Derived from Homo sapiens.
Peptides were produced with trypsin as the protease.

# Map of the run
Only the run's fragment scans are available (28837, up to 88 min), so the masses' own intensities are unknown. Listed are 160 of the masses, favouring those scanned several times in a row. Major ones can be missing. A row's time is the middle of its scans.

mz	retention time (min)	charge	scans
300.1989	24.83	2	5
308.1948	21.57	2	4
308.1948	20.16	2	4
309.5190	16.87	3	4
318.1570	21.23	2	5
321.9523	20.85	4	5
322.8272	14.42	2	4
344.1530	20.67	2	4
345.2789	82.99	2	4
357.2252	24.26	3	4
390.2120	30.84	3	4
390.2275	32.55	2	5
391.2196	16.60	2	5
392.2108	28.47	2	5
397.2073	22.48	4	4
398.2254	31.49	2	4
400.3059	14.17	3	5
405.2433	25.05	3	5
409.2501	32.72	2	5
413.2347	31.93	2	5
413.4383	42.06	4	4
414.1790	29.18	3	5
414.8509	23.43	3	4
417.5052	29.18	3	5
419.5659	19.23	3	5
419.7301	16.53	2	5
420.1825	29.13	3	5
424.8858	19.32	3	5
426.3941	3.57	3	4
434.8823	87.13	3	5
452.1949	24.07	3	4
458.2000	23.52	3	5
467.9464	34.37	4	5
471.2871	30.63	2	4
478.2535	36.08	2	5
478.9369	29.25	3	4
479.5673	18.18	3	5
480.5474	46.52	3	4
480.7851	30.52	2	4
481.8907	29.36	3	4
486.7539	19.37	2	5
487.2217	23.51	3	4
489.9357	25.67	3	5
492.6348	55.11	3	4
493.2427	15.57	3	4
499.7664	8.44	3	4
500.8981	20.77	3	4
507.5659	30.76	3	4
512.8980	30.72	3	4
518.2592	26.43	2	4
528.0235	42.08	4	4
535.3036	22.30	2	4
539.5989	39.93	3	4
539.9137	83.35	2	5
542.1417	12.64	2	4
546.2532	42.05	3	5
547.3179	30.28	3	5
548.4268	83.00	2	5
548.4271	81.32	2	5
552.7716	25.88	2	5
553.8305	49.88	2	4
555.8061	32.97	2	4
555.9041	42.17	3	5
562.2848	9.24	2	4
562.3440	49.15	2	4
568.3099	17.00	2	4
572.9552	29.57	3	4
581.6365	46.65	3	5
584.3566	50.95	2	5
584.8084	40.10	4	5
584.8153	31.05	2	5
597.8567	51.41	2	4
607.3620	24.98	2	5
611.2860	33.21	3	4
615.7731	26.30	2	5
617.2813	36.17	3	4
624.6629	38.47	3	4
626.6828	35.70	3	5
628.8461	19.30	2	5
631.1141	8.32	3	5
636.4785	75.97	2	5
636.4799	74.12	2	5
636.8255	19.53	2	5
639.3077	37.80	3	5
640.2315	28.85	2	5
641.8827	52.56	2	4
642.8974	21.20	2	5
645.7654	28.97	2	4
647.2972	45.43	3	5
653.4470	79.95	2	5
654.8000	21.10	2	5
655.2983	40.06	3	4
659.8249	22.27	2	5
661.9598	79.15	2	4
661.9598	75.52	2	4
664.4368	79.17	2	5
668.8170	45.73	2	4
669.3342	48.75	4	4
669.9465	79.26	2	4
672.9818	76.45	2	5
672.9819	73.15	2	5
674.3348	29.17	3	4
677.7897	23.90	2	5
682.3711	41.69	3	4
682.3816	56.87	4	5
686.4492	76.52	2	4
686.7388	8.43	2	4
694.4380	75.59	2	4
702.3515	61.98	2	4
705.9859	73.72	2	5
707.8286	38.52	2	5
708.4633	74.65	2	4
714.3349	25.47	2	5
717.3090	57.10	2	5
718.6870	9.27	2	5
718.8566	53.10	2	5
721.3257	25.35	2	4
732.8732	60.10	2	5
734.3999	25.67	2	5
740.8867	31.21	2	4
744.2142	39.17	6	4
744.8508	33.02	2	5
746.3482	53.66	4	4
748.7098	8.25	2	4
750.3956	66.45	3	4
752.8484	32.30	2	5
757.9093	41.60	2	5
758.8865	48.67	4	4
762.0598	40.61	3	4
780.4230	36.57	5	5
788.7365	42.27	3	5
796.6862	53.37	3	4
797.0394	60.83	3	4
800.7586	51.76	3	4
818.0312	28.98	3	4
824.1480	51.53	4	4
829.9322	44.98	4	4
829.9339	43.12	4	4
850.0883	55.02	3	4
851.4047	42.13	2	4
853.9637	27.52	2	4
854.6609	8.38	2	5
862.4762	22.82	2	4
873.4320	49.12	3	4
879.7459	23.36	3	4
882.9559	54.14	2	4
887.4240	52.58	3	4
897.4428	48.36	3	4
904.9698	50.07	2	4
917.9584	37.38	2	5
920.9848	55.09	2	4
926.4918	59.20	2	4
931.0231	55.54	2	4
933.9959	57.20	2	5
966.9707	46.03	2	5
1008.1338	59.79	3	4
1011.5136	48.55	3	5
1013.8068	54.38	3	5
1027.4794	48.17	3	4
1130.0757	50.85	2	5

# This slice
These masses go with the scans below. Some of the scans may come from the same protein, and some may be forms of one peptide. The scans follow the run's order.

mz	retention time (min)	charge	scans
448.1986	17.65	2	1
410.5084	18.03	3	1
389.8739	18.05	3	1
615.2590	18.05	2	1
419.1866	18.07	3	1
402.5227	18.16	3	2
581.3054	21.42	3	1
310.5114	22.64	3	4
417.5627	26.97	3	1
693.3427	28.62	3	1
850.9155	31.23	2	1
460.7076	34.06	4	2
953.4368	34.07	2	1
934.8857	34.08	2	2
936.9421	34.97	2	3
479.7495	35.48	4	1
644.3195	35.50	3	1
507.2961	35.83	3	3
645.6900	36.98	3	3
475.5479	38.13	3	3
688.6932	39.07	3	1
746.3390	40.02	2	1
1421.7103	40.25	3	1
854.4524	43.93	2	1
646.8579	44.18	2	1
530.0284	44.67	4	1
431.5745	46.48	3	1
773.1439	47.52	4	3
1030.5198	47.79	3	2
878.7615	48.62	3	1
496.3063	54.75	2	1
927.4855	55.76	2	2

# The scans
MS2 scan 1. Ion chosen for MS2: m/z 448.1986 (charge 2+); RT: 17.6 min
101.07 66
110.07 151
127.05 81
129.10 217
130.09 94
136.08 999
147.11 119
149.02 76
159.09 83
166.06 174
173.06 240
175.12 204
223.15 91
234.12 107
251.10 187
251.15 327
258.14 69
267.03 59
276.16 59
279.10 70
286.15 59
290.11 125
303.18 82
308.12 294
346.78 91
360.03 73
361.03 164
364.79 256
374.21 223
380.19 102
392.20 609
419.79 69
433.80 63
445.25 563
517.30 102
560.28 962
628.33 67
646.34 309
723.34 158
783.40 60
Interpretation: GN[+0.9840]YDAAQR
Match probability: 98%
From: Serum amyloid A-4 protein (SAA4, P35542)
Fragment matches:
101.07 imm Q
136.08 imm Y
173.06 b2
175.12 y1
251.10 internal N[+0.9840]Y-CO
279.10 internal N[+0.9840]Y
286.15 y2-NH3
303.18 y2
308.12 a3
374.21 y3
445.25 y4
560.28 y5
723.34 y6

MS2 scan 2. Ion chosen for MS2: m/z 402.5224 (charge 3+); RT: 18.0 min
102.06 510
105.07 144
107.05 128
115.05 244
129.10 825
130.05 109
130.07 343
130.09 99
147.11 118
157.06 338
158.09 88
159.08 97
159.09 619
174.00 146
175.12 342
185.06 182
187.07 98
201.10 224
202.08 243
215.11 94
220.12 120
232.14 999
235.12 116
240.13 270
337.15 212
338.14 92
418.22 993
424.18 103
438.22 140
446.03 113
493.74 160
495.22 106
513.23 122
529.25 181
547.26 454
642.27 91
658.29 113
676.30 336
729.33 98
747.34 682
Interpretation: SNEKAEEWGR
Match probability: 99%
From: Serum amyloid A-4 protein (SAA4, P35542)
Fragment matches:
102.06 imm E
158.09 y1-NH3
159.09 imm W
175.12 y1
185.06 b2-NH3
201.10 y3-NH3²⁺
202.08 b2
215.11 y2-NH3
232.14 y2
418.22 y3
438.22 y7²⁺
493.74 y8-H2O²⁺
513.23 b5-NH3
529.25 y4-H2O
547.26 y4
642.27 b6-NH3
658.29 y5-H2O
676.30 y5
729.33 y6-H2O
747.34 y6

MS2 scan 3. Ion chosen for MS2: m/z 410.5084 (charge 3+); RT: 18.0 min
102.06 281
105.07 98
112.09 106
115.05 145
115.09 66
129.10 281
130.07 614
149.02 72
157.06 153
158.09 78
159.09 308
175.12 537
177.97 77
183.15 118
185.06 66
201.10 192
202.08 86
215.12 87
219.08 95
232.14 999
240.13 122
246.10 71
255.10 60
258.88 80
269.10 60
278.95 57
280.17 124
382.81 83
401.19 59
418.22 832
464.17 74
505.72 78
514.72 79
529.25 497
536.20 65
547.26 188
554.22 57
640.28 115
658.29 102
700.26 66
Relative to scan 2, the neutral mass is about 23.96 Da heavier. The peaks in common include that scan's b2, y1, y2, y3 and y4. Shifted by that mass: scan 2's y5 to 700.26.
Interpretation: SNEKAEEWGR + an aluminium ion in place of three protons (+23.958 Da) (site open)
Match probability: 90%
From: Serum amyloid A-4 protein (SAA4, P35542)
Fragment matches:
102.06 imm E
112.09 imm R-NH3
158.09 y1-NH3
159.09 imm W
175.12 y1
185.06 b2-NH3
201.10 y3-NH3²⁺
202.08 b2
215.12 y2-NH3
232.14 y2
401.19 y3-NH3
418.22 y3
505.72 y8-H2O²⁺
514.72 y8²⁺
529.25 y4-H2O
547.26 y4
700.26 y5

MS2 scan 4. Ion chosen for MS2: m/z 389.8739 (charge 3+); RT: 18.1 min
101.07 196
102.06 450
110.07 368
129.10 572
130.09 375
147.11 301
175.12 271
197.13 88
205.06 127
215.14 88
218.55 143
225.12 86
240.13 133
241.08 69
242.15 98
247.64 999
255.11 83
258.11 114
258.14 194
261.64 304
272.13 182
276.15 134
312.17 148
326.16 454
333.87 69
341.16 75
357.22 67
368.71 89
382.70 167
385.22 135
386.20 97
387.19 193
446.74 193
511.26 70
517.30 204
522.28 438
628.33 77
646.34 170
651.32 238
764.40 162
Interpretation: EVYKMLQEK
Match probability: 95%
From: PDZ and LIM domain protein 1 (PDLIM1, O00151)
Fragment matches:
101.07 imm Q
102.06 a1
129.10 y1-H2O
130.09 y1-NH3
147.11 y1
258.14 y2-H2O
276.15 y2
326.16 b5²⁺
382.70 b6²⁺
386.20 y3-H2O
387.19 y3-NH3
446.74 b7²⁺
511.26 b8²⁺
517.30 y4
522.28 internal VYKM
651.32 b5
764.40 b6

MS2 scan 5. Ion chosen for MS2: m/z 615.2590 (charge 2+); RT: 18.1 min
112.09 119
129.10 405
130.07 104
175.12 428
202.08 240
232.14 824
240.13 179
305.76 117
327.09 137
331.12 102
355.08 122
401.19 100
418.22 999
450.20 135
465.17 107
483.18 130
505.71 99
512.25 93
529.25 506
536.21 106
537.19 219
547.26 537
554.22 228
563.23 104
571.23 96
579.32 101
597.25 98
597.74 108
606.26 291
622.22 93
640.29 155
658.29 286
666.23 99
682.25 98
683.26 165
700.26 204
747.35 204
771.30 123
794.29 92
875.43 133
Same neutral mass as scan 3, at another charge and at about the same time. A modification may sit on another residue here, which would move the fragments between the two sites. Shared peaks include scan 3's b2, y1, y2, y3 and y4.
Interpretation: SNEKAEEWGR and an aluminium ion in place of three protons (+23.958 Da), position not fixed by the fragments
Match probability: 90%
From: Serum amyloid A-4 protein (SAA4, P35542)
Fragment matches:
112.09 imm R-NH3
175.12 y1
202.08 b2
232.14 y2
327.09 a3
355.08 b3
401.19 y3-NH3
418.22 y3
465.17 b4-H2O
483.18 b4
505.71 y8-H2O²⁺
529.25 y4-H2O
536.21 b5-H2O
537.19 b5-NH3
547.26 y4
554.22 b5
563.23 y9-NH3²⁺
606.26 p-H2O²⁺
658.29 y5-H2O
666.23 b6-NH3
683.26 b6
747.35 y6
794.29 b7-H2O
875.43 y7

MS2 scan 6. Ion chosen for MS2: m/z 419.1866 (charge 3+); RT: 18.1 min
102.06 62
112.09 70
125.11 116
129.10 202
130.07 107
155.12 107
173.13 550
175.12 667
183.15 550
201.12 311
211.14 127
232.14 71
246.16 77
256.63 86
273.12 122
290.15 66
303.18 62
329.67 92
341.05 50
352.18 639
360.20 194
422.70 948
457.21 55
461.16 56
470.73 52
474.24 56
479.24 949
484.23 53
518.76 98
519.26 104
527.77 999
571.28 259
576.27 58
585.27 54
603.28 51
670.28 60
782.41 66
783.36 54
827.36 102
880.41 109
Interpretation: no reliable match

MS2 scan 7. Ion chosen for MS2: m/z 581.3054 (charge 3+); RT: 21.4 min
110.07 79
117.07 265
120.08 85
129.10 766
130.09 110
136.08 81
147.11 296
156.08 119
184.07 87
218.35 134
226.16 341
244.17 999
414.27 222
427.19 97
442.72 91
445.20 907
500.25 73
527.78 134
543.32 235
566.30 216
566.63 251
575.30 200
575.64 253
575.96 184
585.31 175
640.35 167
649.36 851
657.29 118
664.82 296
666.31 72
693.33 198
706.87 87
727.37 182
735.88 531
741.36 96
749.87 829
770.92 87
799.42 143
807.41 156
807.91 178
Interpretation: [+57.0215]-SGKDPDRFRPDGLPK
Match probability: 85%
Competing matches: something unlisted - 15%
From: Serum amyloid A-4 protein (SAA4, P35542)
Fragment matches:
117.07 a1
120.08 imm F
129.10 y1-H2O
130.09 y1-NH3
147.11 y1
184.07 b2-H2O
226.16 y2-H2O
244.17 y2
414.27 y4
427.19 b4-H2O
445.20 b4
543.32 y9²⁺
575.30 p-H2O³⁺
575.64 p-NH3³⁺
640.35 y11-H2O²⁺
649.36 y11²⁺
657.29 b6
664.82 b11²⁺
693.33 b12²⁺
706.87 y12²⁺
741.36 b13-NH3²⁺
749.87 b13²⁺
770.92 y13²⁺
799.42 y14²⁺

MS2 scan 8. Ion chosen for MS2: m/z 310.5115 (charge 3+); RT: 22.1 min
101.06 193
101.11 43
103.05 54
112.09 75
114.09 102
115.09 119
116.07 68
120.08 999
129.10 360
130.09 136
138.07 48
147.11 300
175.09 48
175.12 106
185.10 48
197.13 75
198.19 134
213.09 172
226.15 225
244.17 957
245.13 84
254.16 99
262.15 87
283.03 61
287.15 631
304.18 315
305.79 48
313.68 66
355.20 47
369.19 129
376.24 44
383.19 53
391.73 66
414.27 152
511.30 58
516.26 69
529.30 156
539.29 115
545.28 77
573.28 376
Relative to scan 7, the neutral mass is about 812.38 Da lighter. The peaks in common include that scan's y1, y2 and y4.
Interpretation: FRPDGLPK
Match probability: 99%
From: Serum amyloid A-4 protein (SAA4, P35542)
Fragment matches:
101.11 imm K
112.09 imm R-NH3
120.08 imm F
129.10 y1-H2O
130.09 y1-NH3
147.11 y1
213.09 internal PD
226.15 y2-H2O
244.17 y2
254.16 internal RP
287.15 b2-NH3
304.18 b2
313.68 y6²⁺
369.19 internal RPD
383.19 internal PDGL
391.73 y7²⁺
414.27 y4
516.26 b4
529.30 y5
545.28 a5
573.28 b5

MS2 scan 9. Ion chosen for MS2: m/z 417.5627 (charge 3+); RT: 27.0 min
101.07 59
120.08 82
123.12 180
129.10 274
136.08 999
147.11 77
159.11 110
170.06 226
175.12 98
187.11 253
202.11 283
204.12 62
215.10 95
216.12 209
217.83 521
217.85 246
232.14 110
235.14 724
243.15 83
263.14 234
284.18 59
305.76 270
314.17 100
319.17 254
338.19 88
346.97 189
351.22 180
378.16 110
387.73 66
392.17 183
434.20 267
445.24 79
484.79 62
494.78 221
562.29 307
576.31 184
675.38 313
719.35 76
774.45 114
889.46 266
Interpretation: VYVDVLKDSGR
Match probability: 99%
From: Apolipoprotein A-I (APOA1, P02647)
Fragment matches:
136.08 imm Y
175.12 y1
187.11 internal VD-CO
215.10 internal VD
232.14 y2
235.14 a2
263.14 b2
314.17 internal VDV
319.17 y3
338.19 y6²⁺
378.16 internal YVD
387.73 y7²⁺
434.20 y4
445.24 y8²⁺
494.78 y9²⁺
562.29 y5
576.31 b5
675.38 y6
774.45 y7
889.46 y8

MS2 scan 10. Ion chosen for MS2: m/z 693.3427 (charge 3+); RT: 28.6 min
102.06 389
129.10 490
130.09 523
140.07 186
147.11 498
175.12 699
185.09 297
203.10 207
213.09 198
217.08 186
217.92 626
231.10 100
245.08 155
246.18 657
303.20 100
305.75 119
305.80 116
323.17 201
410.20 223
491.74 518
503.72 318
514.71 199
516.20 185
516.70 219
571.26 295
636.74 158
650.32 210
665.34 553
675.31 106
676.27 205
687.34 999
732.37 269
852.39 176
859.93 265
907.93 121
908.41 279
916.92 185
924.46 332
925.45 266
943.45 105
Interpretation: ETEGLRQEMSK[+57.0215]DLEEVK
Match probability: 20%
Competing matches: ETEGLRQEM[+57.0215]SKDLEEVK - 15%; something unlisted - 65%
From: Apolipoprotein A-I (APOA1, P02647), if the peptide is right
Fragment matches, taking the likeliest candidate:
102.06 a1
129.10 y1-H2O
130.09 y1-NH3
147.11 y1
203.10 a2
213.09 b2-H2O
231.10 b2
246.18 y2
650.32 y16³⁺
687.34 p-H2O³⁺
732.37 y6
852.39 b14²⁺
859.93 y14²⁺
907.93 b15-H2O²⁺
908.41 b15-NH3²⁺
916.92 b15²⁺
924.46 y15²⁺
925.45 b8-H2O
943.45 b8

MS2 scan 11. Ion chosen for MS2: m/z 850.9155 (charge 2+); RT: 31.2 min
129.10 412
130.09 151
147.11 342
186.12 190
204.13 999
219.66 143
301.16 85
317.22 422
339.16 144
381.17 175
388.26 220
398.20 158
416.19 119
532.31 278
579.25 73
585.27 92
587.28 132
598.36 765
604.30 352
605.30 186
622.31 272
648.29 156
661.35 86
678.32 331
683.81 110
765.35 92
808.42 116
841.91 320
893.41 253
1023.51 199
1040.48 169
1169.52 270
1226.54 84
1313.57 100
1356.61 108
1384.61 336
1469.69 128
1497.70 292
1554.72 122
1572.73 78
Interpretation: SGRDYVSQFEGSALGK
Match probability: 99%
From: Apolipoprotein A-I (APOA1, P02647)
Fragment matches:
129.10 y1-H2O
130.09 y1-NH3
147.11 y1
186.12 y2-H2O
204.13 y2
301.16 b3
317.22 y3
388.26 y4
416.19 b4
532.31 y6
579.25 b5
585.27 b10²⁺
648.29 b12-H2O²⁺
661.35 y7
678.32 b6
683.81 b13-H2O²⁺
765.35 b7
808.42 y8
841.91 p-H2O²⁺
893.41 b8
1023.51 y10
1040.48 b9
1169.52 b10
1226.54 b11
1313.57 b12
1356.61 a13
1384.61 b13
1497.70 b14
1554.72 b15

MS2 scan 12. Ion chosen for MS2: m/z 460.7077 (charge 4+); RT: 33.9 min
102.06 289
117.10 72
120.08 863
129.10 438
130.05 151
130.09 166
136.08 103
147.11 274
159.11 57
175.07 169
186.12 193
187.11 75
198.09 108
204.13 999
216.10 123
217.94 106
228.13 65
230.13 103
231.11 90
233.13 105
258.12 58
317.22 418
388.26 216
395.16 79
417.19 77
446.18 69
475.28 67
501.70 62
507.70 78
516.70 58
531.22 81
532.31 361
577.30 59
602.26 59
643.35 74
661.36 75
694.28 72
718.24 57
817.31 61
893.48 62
Compared with scan 11, this peptide measures about 138.99 Da heavier. Recurring here: that scan's y1, y2, y3, y4, y6 and y7. Shifted by that mass: scan 11's b5 to 718.24 (b6 here), b6 to 817.31 (b7 here).
Interpretation: DSGRDYVSQFEGSALGK, carrying an aluminium ion in place of three protons (+23.958 Da) at an undetermined site
Match probability: 90%
From: Apolipoprotein A-I (APOA1, P02647)
Fragment matches:
102.06 imm E
120.08 imm F
129.10 y1-H2O
130.09 y1-NH3
136.08 imm Y
147.11 y1
159.11 y3²⁺
175.07 a2
186.12 y2-H2O
187.11 y2-NH3
198.09 internal SQ-H2O
204.13 y2
216.10 internal SQ
317.22 y3
388.26 y4
475.28 y5
507.70 b9-H2O²⁺
516.70 b9²⁺
532.31 y6
661.36 y7
718.24 b6
817.31 b7

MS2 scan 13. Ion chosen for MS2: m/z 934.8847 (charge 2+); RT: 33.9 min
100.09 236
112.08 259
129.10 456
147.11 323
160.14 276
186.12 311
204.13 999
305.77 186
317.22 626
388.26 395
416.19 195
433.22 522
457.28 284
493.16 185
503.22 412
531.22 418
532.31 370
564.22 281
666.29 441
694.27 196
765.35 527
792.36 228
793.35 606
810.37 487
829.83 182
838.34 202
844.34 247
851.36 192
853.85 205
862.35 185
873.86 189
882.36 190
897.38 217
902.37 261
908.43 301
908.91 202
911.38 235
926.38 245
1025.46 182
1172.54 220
Compared with scan 12, the neutral mass is about 28.95 Da heavier. Recurring here: that scan's y1, y2, y3, y4 and y6.
Interpretation: DSGRDYVSQFEGSALGK plus an iron(III) ion in place of three protons (+52.911 Da), site not determined
Match probability: 90%
From: Apolipoprotein A-I (APOA1, P02647)
Fragment matches:
129.10 y1-H2O
147.11 y1
186.12 y2-H2O
204.13 y2
317.22 y3
388.26 y4
416.19 b4
457.28 y5-H2O
503.22 a5
531.22 b5
532.31 y6
765.35 a7
793.35 b7

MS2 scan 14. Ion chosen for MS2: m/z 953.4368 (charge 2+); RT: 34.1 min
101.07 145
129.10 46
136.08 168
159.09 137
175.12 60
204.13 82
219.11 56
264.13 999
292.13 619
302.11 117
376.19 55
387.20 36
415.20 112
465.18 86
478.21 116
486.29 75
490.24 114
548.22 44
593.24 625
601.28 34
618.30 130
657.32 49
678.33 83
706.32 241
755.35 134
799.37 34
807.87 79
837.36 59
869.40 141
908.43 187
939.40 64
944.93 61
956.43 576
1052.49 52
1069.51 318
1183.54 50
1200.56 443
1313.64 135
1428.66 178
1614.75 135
Interpretation: [+57.0215]-AYWDIMISNHQNSNR
Match probability: 70%
Competing matches: something unlisted - 30%
From: Serum amyloid A-4 protein (SAA4, P35542), if the peptide is right
Fragment matches:
101.07 a1
136.08 imm Y
159.09 imm W
175.12 y1
264.13 a2
292.13 b2
302.11 internal WD
376.19 y3
415.20 internal WDI
465.18 internal YWD
478.21 b3
490.24 y4
593.24 b4
601.28 y5-NH3
618.30 y5
657.32 y11²⁺
678.33 a5
706.32 b5
755.35 y6
807.87 y13²⁺
837.36 b6
869.40 y7
939.40 y8-NH3
944.93 p-NH3²⁺
956.43 y8
1052.49 y9-NH3
1069.51 y9
1183.54 y10-NH3
1200.56 y10
1313.64 y11
1428.66 y12
1614.75 y13

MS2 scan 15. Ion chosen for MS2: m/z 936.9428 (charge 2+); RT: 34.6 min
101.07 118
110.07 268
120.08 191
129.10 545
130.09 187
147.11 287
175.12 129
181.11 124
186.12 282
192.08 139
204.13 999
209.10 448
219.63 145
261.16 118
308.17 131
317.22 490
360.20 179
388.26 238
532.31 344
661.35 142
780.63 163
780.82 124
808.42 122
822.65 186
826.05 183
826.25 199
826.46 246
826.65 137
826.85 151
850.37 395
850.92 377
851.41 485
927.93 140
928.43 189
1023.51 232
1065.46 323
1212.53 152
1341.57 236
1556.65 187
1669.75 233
Compared with scan 13, this peptide measures about 4.12 Da heavier. Shared peaks include scan 13's y1, y2, y3, y4 and y6.
Interpretation: D[+57.0215]SGRDYVSQFEGSALGK
Match probability: 50%
Competing matches: [+57.0215]-DSGRDYVSQFEGSALGK - 35%; something unlisted - 15%
From: Apolipoprotein A-I (APOA1, P02647)
Fragment matches, taking the likeliest candidate:
101.07 imm Q
120.08 imm F
129.10 y1-H2O
130.09 y1-NH3
147.11 y1
186.12 y2-H2O
204.13 y2
317.22 y3
388.26 y4
532.31 y6
661.35 y7
808.42 y8
850.37 b7
850.92 y16²⁺
927.93 p-H2O²⁺
928.43 p-NH3²⁺
1023.51 y10
1065.46 b9
1212.53 b10
1341.57 b11
1556.65 b14
1669.75 b15

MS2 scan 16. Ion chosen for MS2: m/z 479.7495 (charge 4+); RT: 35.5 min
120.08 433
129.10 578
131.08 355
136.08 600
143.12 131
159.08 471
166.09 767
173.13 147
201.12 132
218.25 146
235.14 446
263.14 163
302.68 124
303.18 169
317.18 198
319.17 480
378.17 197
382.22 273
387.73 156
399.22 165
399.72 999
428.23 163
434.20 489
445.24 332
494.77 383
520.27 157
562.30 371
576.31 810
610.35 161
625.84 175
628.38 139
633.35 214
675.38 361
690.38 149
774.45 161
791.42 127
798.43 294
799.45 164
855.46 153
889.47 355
Compared with scan 9, this peptide measures about 665.30 Da heavier. The peaks in common include scan 9's y4, y5, y6, y7, y7²⁺, y8, y8²⁺ and y9²⁺.
Interpretation: VKDLATVYVDVLKDSGR plus a calcium ion in place of two protons (+37.947 Da), site not determined
Match probability: 90%
From: Apolipoprotein A-I (APOA1, P02647)
Fragment matches:
136.08 imm Y
319.17 y3
378.17 internal YVD
387.73 y7²⁺
434.20 y4
445.24 y8²⁺
494.77 y9²⁺
562.30 y5
576.31 y10²⁺
625.84 y11²⁺
675.38 y6
774.45 y7
889.47 y8

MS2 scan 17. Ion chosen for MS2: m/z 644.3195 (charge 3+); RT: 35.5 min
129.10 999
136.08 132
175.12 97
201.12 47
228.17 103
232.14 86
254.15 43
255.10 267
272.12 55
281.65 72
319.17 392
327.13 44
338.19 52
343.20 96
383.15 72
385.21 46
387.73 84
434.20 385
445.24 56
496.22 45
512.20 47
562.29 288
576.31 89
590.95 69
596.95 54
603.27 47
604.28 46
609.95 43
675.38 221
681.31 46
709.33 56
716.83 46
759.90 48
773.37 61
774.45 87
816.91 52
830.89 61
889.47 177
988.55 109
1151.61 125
Relative to scan 16, this peptide measures about 14.97 Da heavier. Recurring here: scan 16's y4, y5, y6, y7, y7²⁺, y8, y8²⁺ and y10²⁺.
Interpretation: VKDLATVYVDVLKDSGR with an iron(III) ion in place of three protons (+52.911 Da); the site is not settled
Match probability: 90%
From: Apolipoprotein A-I (APOA1, P02647)
Fragment matches:
136.08 imm Y
175.12 y1
201.12 internal TV
228.17 b2
232.14 y2
255.10 b4²⁺
281.65 y5²⁺
319.17 y3
387.73 y7²⁺
434.20 y4
445.24 y8²⁺
562.29 y5
576.31 y10²⁺
675.38 y6
774.45 y7
889.47 y8
988.55 y9
1151.61 y10

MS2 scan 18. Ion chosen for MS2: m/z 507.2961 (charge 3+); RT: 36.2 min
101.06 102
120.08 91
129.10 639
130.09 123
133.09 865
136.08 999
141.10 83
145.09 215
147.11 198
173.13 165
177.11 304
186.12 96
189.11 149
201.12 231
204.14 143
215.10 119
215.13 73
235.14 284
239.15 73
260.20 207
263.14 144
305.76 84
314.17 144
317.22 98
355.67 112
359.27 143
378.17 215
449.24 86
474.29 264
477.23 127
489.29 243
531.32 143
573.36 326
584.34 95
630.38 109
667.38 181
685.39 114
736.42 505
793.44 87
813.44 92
Interpretation: [+57.0215]-VKDLATVYVDVLK
Match probability: 40%
Competing matches: VK[+57.0215]DLATVYVDVLK - 20%; VKD[+57.0215]LATVYVDVLK - 10%; something unlisted - 30%
From: Apolipoprotein A-I (APOA1, P02647), if the peptide is right
Fragment matches, taking the likeliest candidate:
129.10 a1
130.09 y1-NH3
136.08 imm Y
147.11 y1
173.13 internal TV-CO
201.12 internal TV
215.10 internal VD
235.14 internal VY-CO
260.20 y2
263.14 internal VY
314.17 internal VDV
359.27 y3
378.17 internal YVD
474.29 y4
477.23 internal VYVD
573.36 y5
584.34 b5
667.38 b6-H2O
685.39 b6
736.42 y6

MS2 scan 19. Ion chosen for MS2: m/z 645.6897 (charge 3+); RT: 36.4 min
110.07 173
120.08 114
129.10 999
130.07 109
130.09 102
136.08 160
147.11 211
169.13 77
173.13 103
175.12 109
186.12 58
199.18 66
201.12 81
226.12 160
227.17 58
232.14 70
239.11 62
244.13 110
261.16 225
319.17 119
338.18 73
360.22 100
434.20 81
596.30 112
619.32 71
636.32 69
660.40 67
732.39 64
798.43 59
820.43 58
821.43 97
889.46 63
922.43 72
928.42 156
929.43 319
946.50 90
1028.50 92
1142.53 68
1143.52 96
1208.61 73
Interpretation: not identified

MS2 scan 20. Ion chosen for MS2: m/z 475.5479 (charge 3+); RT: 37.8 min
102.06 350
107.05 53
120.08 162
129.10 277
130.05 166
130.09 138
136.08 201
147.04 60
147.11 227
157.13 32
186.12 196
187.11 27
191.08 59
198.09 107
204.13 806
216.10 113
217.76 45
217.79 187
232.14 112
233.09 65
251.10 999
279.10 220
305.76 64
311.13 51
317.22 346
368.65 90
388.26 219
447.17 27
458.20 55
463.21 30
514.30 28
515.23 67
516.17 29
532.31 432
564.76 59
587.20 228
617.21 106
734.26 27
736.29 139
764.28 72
Interpretation: unidentified

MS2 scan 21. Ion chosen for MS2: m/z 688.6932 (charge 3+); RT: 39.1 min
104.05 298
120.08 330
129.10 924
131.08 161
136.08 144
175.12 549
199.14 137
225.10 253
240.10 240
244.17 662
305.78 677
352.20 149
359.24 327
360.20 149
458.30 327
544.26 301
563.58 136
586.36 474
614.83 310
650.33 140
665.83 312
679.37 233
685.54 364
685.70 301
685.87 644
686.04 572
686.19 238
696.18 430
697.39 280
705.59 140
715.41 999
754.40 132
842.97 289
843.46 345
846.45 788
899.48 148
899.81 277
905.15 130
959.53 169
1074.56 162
Interpretation: QQLKPYTMDLMEQVALR
Match probability: 99%
From: Apolipoprotein A-V (APOA5, Q6Q788)
Fragment matches:
104.05 imm M
136.08 imm Y
175.12 y1
240.10 b2-NH3
352.20 b3-H2O
359.24 y3
458.30 y4
544.26 b9-H2O²⁺
586.36 y5
697.39 y6-H2O
715.41 y6
846.45 y7
959.53 y8
1074.56 y9

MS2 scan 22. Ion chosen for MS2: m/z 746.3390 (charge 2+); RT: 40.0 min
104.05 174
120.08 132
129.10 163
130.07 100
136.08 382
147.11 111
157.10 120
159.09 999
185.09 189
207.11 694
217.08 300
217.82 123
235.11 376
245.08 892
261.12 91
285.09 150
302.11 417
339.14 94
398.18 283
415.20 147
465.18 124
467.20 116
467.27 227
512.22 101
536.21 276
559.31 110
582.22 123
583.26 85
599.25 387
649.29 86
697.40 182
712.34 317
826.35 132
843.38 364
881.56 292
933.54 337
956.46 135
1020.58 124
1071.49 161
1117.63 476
Interpretation: AYWDIMISNHQN
Match probability: 99%
From: Serum amyloid A-4 protein (SAA4, P35542)
Fragment matches:
104.05 imm M
136.08 imm Y
159.09 imm W
207.11 a2
235.11 b2
261.12 y2
302.11 internal WD
339.14 internal SNH
398.18 y3
415.20 internal WDI
465.18 internal YWD
467.20 internal SNHQ
512.22 y4
536.21 b4
582.22 y5-NH3
599.25 y5
649.29 b5
712.34 y6
826.35 y7-NH3
843.38 y7
956.46 y8
1071.49 y9

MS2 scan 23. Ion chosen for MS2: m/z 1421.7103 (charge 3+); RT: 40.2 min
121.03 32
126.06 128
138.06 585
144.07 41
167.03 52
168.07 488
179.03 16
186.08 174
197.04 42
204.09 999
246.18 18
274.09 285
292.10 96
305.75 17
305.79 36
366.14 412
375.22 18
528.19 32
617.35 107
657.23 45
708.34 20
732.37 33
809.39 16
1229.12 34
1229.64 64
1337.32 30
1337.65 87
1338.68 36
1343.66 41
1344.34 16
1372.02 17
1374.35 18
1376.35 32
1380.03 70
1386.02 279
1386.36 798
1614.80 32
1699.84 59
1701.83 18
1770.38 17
Interpretation: none found

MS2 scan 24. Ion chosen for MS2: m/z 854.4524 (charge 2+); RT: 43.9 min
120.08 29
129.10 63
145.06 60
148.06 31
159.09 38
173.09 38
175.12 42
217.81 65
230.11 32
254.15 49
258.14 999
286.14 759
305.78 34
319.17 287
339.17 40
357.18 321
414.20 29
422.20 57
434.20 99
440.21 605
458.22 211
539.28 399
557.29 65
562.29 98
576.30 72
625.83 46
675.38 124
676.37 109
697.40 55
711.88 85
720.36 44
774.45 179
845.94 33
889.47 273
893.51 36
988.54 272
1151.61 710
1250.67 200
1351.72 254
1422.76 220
Compared with scan 9, this peptide measures about 457.22 Da heavier. Recurring here: that scan's y1, y3, y4, y5, y6, y7 and y8. Moved by the same mass: scan 9's b2 to 720.36 (b6 here).
Interpretation: [+57.0215]-DLATVYVDVLKDSGR
Match probability: 60%
Competing matches: D[+57.0215]LATVYVDVLKDSGR - 15%; something unlisted - 25%
From: Apolipoprotein A-I (APOA1, P02647), if the peptide is right
Fragment matches, taking the likeliest candidate:
145.06 a1
173.09 internal AT
175.12 y1
258.14 a2
286.14 b2
319.17 y3
339.17 b3-H2O
357.18 b3
434.20 y4
440.21 b4-H2O
458.22 b4
539.28 b5-H2O
557.29 b5
562.29 y5
576.30 y10²⁺
625.83 y11²⁺
675.38 y6
676.37 y12²⁺
711.88 y13²⁺
720.36 b6
774.45 y7
845.94 p-NH3²⁺
889.47 y8
988.54 y9
1151.61 y10
1250.67 y11
1351.72 y12
1422.76 y13

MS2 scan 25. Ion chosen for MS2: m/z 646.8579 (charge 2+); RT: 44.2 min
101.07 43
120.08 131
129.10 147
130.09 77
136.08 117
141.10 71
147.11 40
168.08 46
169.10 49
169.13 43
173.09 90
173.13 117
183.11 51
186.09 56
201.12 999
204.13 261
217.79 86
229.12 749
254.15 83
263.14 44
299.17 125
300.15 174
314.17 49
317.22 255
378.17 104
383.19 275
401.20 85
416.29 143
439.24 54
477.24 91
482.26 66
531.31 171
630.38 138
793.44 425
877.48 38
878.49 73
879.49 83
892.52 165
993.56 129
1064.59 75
Interpretation: none found

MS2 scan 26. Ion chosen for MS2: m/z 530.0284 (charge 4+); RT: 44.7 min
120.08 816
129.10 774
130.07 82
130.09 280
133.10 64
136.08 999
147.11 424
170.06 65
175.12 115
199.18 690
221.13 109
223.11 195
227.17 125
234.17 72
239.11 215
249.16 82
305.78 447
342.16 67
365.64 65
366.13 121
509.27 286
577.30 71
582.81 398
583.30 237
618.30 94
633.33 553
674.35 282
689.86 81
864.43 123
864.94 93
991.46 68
Interpretation: LLYSDFLTFLDRDDGAKK
Match probability: 90%
From: Sonic hedgehog protein (SHH, Q15465)
Fragment matches:
120.08 imm F
129.10 y1-H2O
130.09 y1-NH3
136.08 imm Y
147.11 y1
199.18 a2
227.17 b2
366.13 internal YSD
509.27 y9²⁺
582.81 y10²⁺
633.33 y6
689.86 y12²⁺
864.43 y15²⁺

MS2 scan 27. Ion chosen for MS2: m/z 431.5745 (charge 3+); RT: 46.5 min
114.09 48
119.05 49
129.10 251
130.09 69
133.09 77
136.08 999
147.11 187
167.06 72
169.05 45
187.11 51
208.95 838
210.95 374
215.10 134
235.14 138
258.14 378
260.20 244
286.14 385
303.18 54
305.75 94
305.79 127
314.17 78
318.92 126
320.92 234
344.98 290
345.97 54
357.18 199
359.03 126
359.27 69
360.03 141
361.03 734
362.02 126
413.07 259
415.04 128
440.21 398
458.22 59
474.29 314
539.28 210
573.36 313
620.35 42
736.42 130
Interpretation: [+57.0215]-DLATVYVDVLK
Match probability: 60%
Competing matches: D[+57.0215]LATVYVDVLK - 10%; something unlisted - 30%
From: Apolipoprotein A-I (APOA1, P02647), if the peptide is right
Fragment matches, taking the likeliest candidate:
129.10 y1-H2O
130.09 y1-NH3
136.08 imm Y
147.11 y1
187.11 internal VD-CO
215.10 internal VD
258.14 a2
260.20 y2
286.14 b2
314.17 internal VDV
357.18 b3
359.27 y3
440.21 b4-H2O
458.22 b4
474.29 y4
539.28 b5-H2O
573.36 y5
736.42 y6

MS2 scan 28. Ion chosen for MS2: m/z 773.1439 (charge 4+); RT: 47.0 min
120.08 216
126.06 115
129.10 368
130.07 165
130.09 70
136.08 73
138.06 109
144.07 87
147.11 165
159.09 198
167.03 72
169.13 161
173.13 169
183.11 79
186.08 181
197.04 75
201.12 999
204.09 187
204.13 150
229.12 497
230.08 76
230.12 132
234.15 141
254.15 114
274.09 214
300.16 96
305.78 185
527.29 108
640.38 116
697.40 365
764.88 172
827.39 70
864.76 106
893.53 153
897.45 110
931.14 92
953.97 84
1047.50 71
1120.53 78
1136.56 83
Interpretation: DLATVYVDVLK[+57.0215]DSGRDYVSQFEGSALGK
Match probability: 10%
Competing matches: DLATVYVDVLKDSGRDYVSQFE[+57.0215]GSALGK - 5%; DLATVYVDVLKD[+57.0215]SGRDYVSQFEGSALGK - 5%; DLATVYVDVLKDSGRD[+57.0215]YVSQFEGSALGK - 5%; something unlisted - 75%
From: Apolipoprotein A-I (APOA1, P02647), if the peptide is right
Fragment matches, taking the likeliest candidate:
120.08 imm F
129.10 y1-H2O
130.09 y1-NH3
136.08 imm Y
147.11 y1
201.12 a2
204.13 y2
229.12 b2
300.16 b3

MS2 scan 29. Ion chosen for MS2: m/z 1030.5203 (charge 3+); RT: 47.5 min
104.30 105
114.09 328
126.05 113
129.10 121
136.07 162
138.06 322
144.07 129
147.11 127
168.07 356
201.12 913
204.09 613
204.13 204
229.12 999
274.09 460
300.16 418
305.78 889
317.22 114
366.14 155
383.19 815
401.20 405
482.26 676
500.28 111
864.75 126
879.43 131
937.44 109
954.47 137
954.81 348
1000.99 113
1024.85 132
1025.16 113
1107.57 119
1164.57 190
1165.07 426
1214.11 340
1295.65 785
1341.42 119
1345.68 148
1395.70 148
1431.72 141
Interpretation: DLATVYVDVLKDSGRDYVSQFE[+57.0215]GSALGK
Match probability: 15%
Competing matches: DLATVYVDVLKDSGRD[+57.0215]YVSQFEGSALGK - 15%; something unlisted - 70%
From: Apolipoprotein A-I (APOA1, P02647), if the peptide is right
Fragment matches, taking the likeliest candidate:
129.10 y1-H2O
136.07 imm Y
147.11 y1
201.12 a2
204.13 y2
229.12 b2
300.16 b3
317.22 y3
383.19 b4-H2O
401.20 b4
482.26 b5-H2O
500.28 b5
879.43 y16²⁺
1000.99 y18²⁺
1024.85 p-NH3³⁺
1164.57 y21²⁺
1165.07 y21²⁺+i
1214.11 y22²⁺
1295.65 y23²⁺
1395.70 y25²⁺

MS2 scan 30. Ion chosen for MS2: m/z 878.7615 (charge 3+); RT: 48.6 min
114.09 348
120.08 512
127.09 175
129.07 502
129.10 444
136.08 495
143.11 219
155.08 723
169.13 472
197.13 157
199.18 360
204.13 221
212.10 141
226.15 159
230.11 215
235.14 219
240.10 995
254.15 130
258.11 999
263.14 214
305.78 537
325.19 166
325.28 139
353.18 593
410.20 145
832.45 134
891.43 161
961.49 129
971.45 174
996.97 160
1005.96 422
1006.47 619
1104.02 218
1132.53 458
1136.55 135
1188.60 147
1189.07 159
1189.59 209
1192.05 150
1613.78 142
Interpretation: EQLGPVTQEFW[+15.9949]DNLEKETEGLR
Match probability: 35%
Competing matches: something unlisted - 65%
From: Apolipoprotein A-I (APOA1, P02647), if the peptide is right
Fragment matches:
120.08 imm F
155.08 internal GP
230.11 a2
240.10 b2-H2O
254.15 internal GPV
258.11 b2
353.18 b3-H2O
410.20 b4-H2O
832.45 y7
891.43 y14²⁺
961.49 y8
996.97 y16-H2O²⁺
1005.96 y16²⁺
1006.47 y16²⁺+i
1104.02 y18²⁺
1132.53 y19²⁺
1188.60 y10
1189.07 y20²⁺

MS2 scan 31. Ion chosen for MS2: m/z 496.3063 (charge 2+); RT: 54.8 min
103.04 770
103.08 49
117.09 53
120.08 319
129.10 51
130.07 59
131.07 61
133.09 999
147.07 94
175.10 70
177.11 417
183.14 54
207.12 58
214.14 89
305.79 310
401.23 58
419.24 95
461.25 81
Interpretation: no reliable match

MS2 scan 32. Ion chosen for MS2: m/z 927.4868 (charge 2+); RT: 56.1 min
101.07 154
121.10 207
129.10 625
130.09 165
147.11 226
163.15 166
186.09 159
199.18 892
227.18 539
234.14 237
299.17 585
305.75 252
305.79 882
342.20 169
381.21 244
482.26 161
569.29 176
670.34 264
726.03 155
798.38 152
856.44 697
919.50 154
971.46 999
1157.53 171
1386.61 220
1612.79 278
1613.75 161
Interpretation: LKLLDNWDSVTSTFSK
Match probability: 99%
From: Apolipoprotein A-I (APOA1, P02647)
Fragment matches:
129.10 y1-H2O
130.09 y1-NH3
147.11 y1
199.18 internal LL-CO
227.18 internal LL
234.14 y2
342.20 internal LLD
381.21 y3
482.26 y4
569.29 y5
670.34 y6
798.38 y14-NH3²⁺
856.44 y8
971.46 y9
1386.61 y12
1612.79 y14

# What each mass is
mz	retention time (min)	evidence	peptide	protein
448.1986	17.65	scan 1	GN[+0.9840]YDAAQR	SAA4
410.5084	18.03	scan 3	SNEKAEEWGR with an aluminium ion in place of three protons (+23.958 Da) (unlocalised)	SAA4
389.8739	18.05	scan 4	EVYKMLQEK	PDLIM1
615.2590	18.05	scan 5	SNEKAEEWGR + an aluminium ion in place of three protons (+23.958 Da) (site open)	SAA4
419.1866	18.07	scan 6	unlabelled	-
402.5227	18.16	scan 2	SNEKAEEWGR	SAA4
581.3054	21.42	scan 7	[+57.0215]-SGKDPDRFRPDGLPK	SAA4
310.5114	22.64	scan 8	FRPDGLPK	SAA4
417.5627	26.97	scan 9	VYVDVLKDSGR	APOA1
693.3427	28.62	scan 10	ETEGLRQEMSK[+57.0215]DLEEVK (only a guess)	APOA1, if the peptide is right
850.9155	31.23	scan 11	SGRDYVSQFEGSALGK	APOA1
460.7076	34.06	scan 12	DSGRDYVSQFEGSALGK with an aluminium ion in place of three protons (+23.958 Da) (unlocalised)	APOA1
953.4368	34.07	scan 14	[+57.0215]-AYWDIMISNHQNSNR (uncertain)	SAA4, if the peptide is right
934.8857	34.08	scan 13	DSGRDYVSQFEGSALGK and an iron(III) ion in place of three protons (+52.911 Da), position not fixed by the fragments	APOA1
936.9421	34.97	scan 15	D[+57.0215]SGRDYVSQFEGSALGK (site uncertain)	APOA1
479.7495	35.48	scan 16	VKDLATVYVDVLKDSGR with a calcium ion in place of two protons (+37.947 Da) (unlocalised)	APOA1
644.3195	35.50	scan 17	VKDLATVYVDVLKDSGR, carrying an iron(III) ion in place of three protons (+52.911 Da) at an undetermined site	APOA1
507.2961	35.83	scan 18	[+57.0215]-VKDLATVYVDVLK (only a guess)	APOA1, if the peptide is right
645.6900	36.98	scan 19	unlabelled	-
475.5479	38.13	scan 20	unlabelled	-
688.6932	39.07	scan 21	QQLKPYTMDLMEQVALR	APOA5
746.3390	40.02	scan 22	AYWDIMISNHQN	SAA4
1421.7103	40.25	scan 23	unlabelled	-
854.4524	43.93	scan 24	[+57.0215]-DLATVYVDVLKDSGR (uncertain)	APOA1, if the peptide is right
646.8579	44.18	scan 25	unlabelled	-
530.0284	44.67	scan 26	LLYSDFLTFLDRDDGAKK	SHH
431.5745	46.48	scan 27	[+57.0215]-DLATVYVDVLK (uncertain)	APOA1, if the peptide is right
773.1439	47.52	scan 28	DLATVYVDVLK[+57.0215]DSGRDYVSQFEGSALGK (only a guess)	APOA1, if the peptide is right
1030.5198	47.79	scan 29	DLATVYVDVLKDSGRDYVSQFE[+57.0215]GSALGK (only a guess)	APOA1, if the peptide is right
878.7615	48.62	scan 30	EQLGPVTQEFW[+15.9949]DNLEKETEGLR (only a guess)	APOA1, if the peptide is right
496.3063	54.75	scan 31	unlabelled	-
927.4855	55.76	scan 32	LKLLDNWDSVTSTFSK	APOA1

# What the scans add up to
- Scans 1, 2, 3, 5, 7, 8 and 22: 5 peptides of Serum amyloid A-4 protein (SAA4, P35542). These scans cover residues 38-49, 58-65 and 104-128 of its 130 residues. Scan 14 may belong here too.
- Scans 9, 11, 12, 13, 15, 16, 17 and 32: 5 peptides of Apolipoprotein A-I (APOA1, P02647). These scans cover residues 35-64 and 68-83 of its 267 residues. Scans 10, 18, 24, 27, 28, 29 and 30 may belong here too.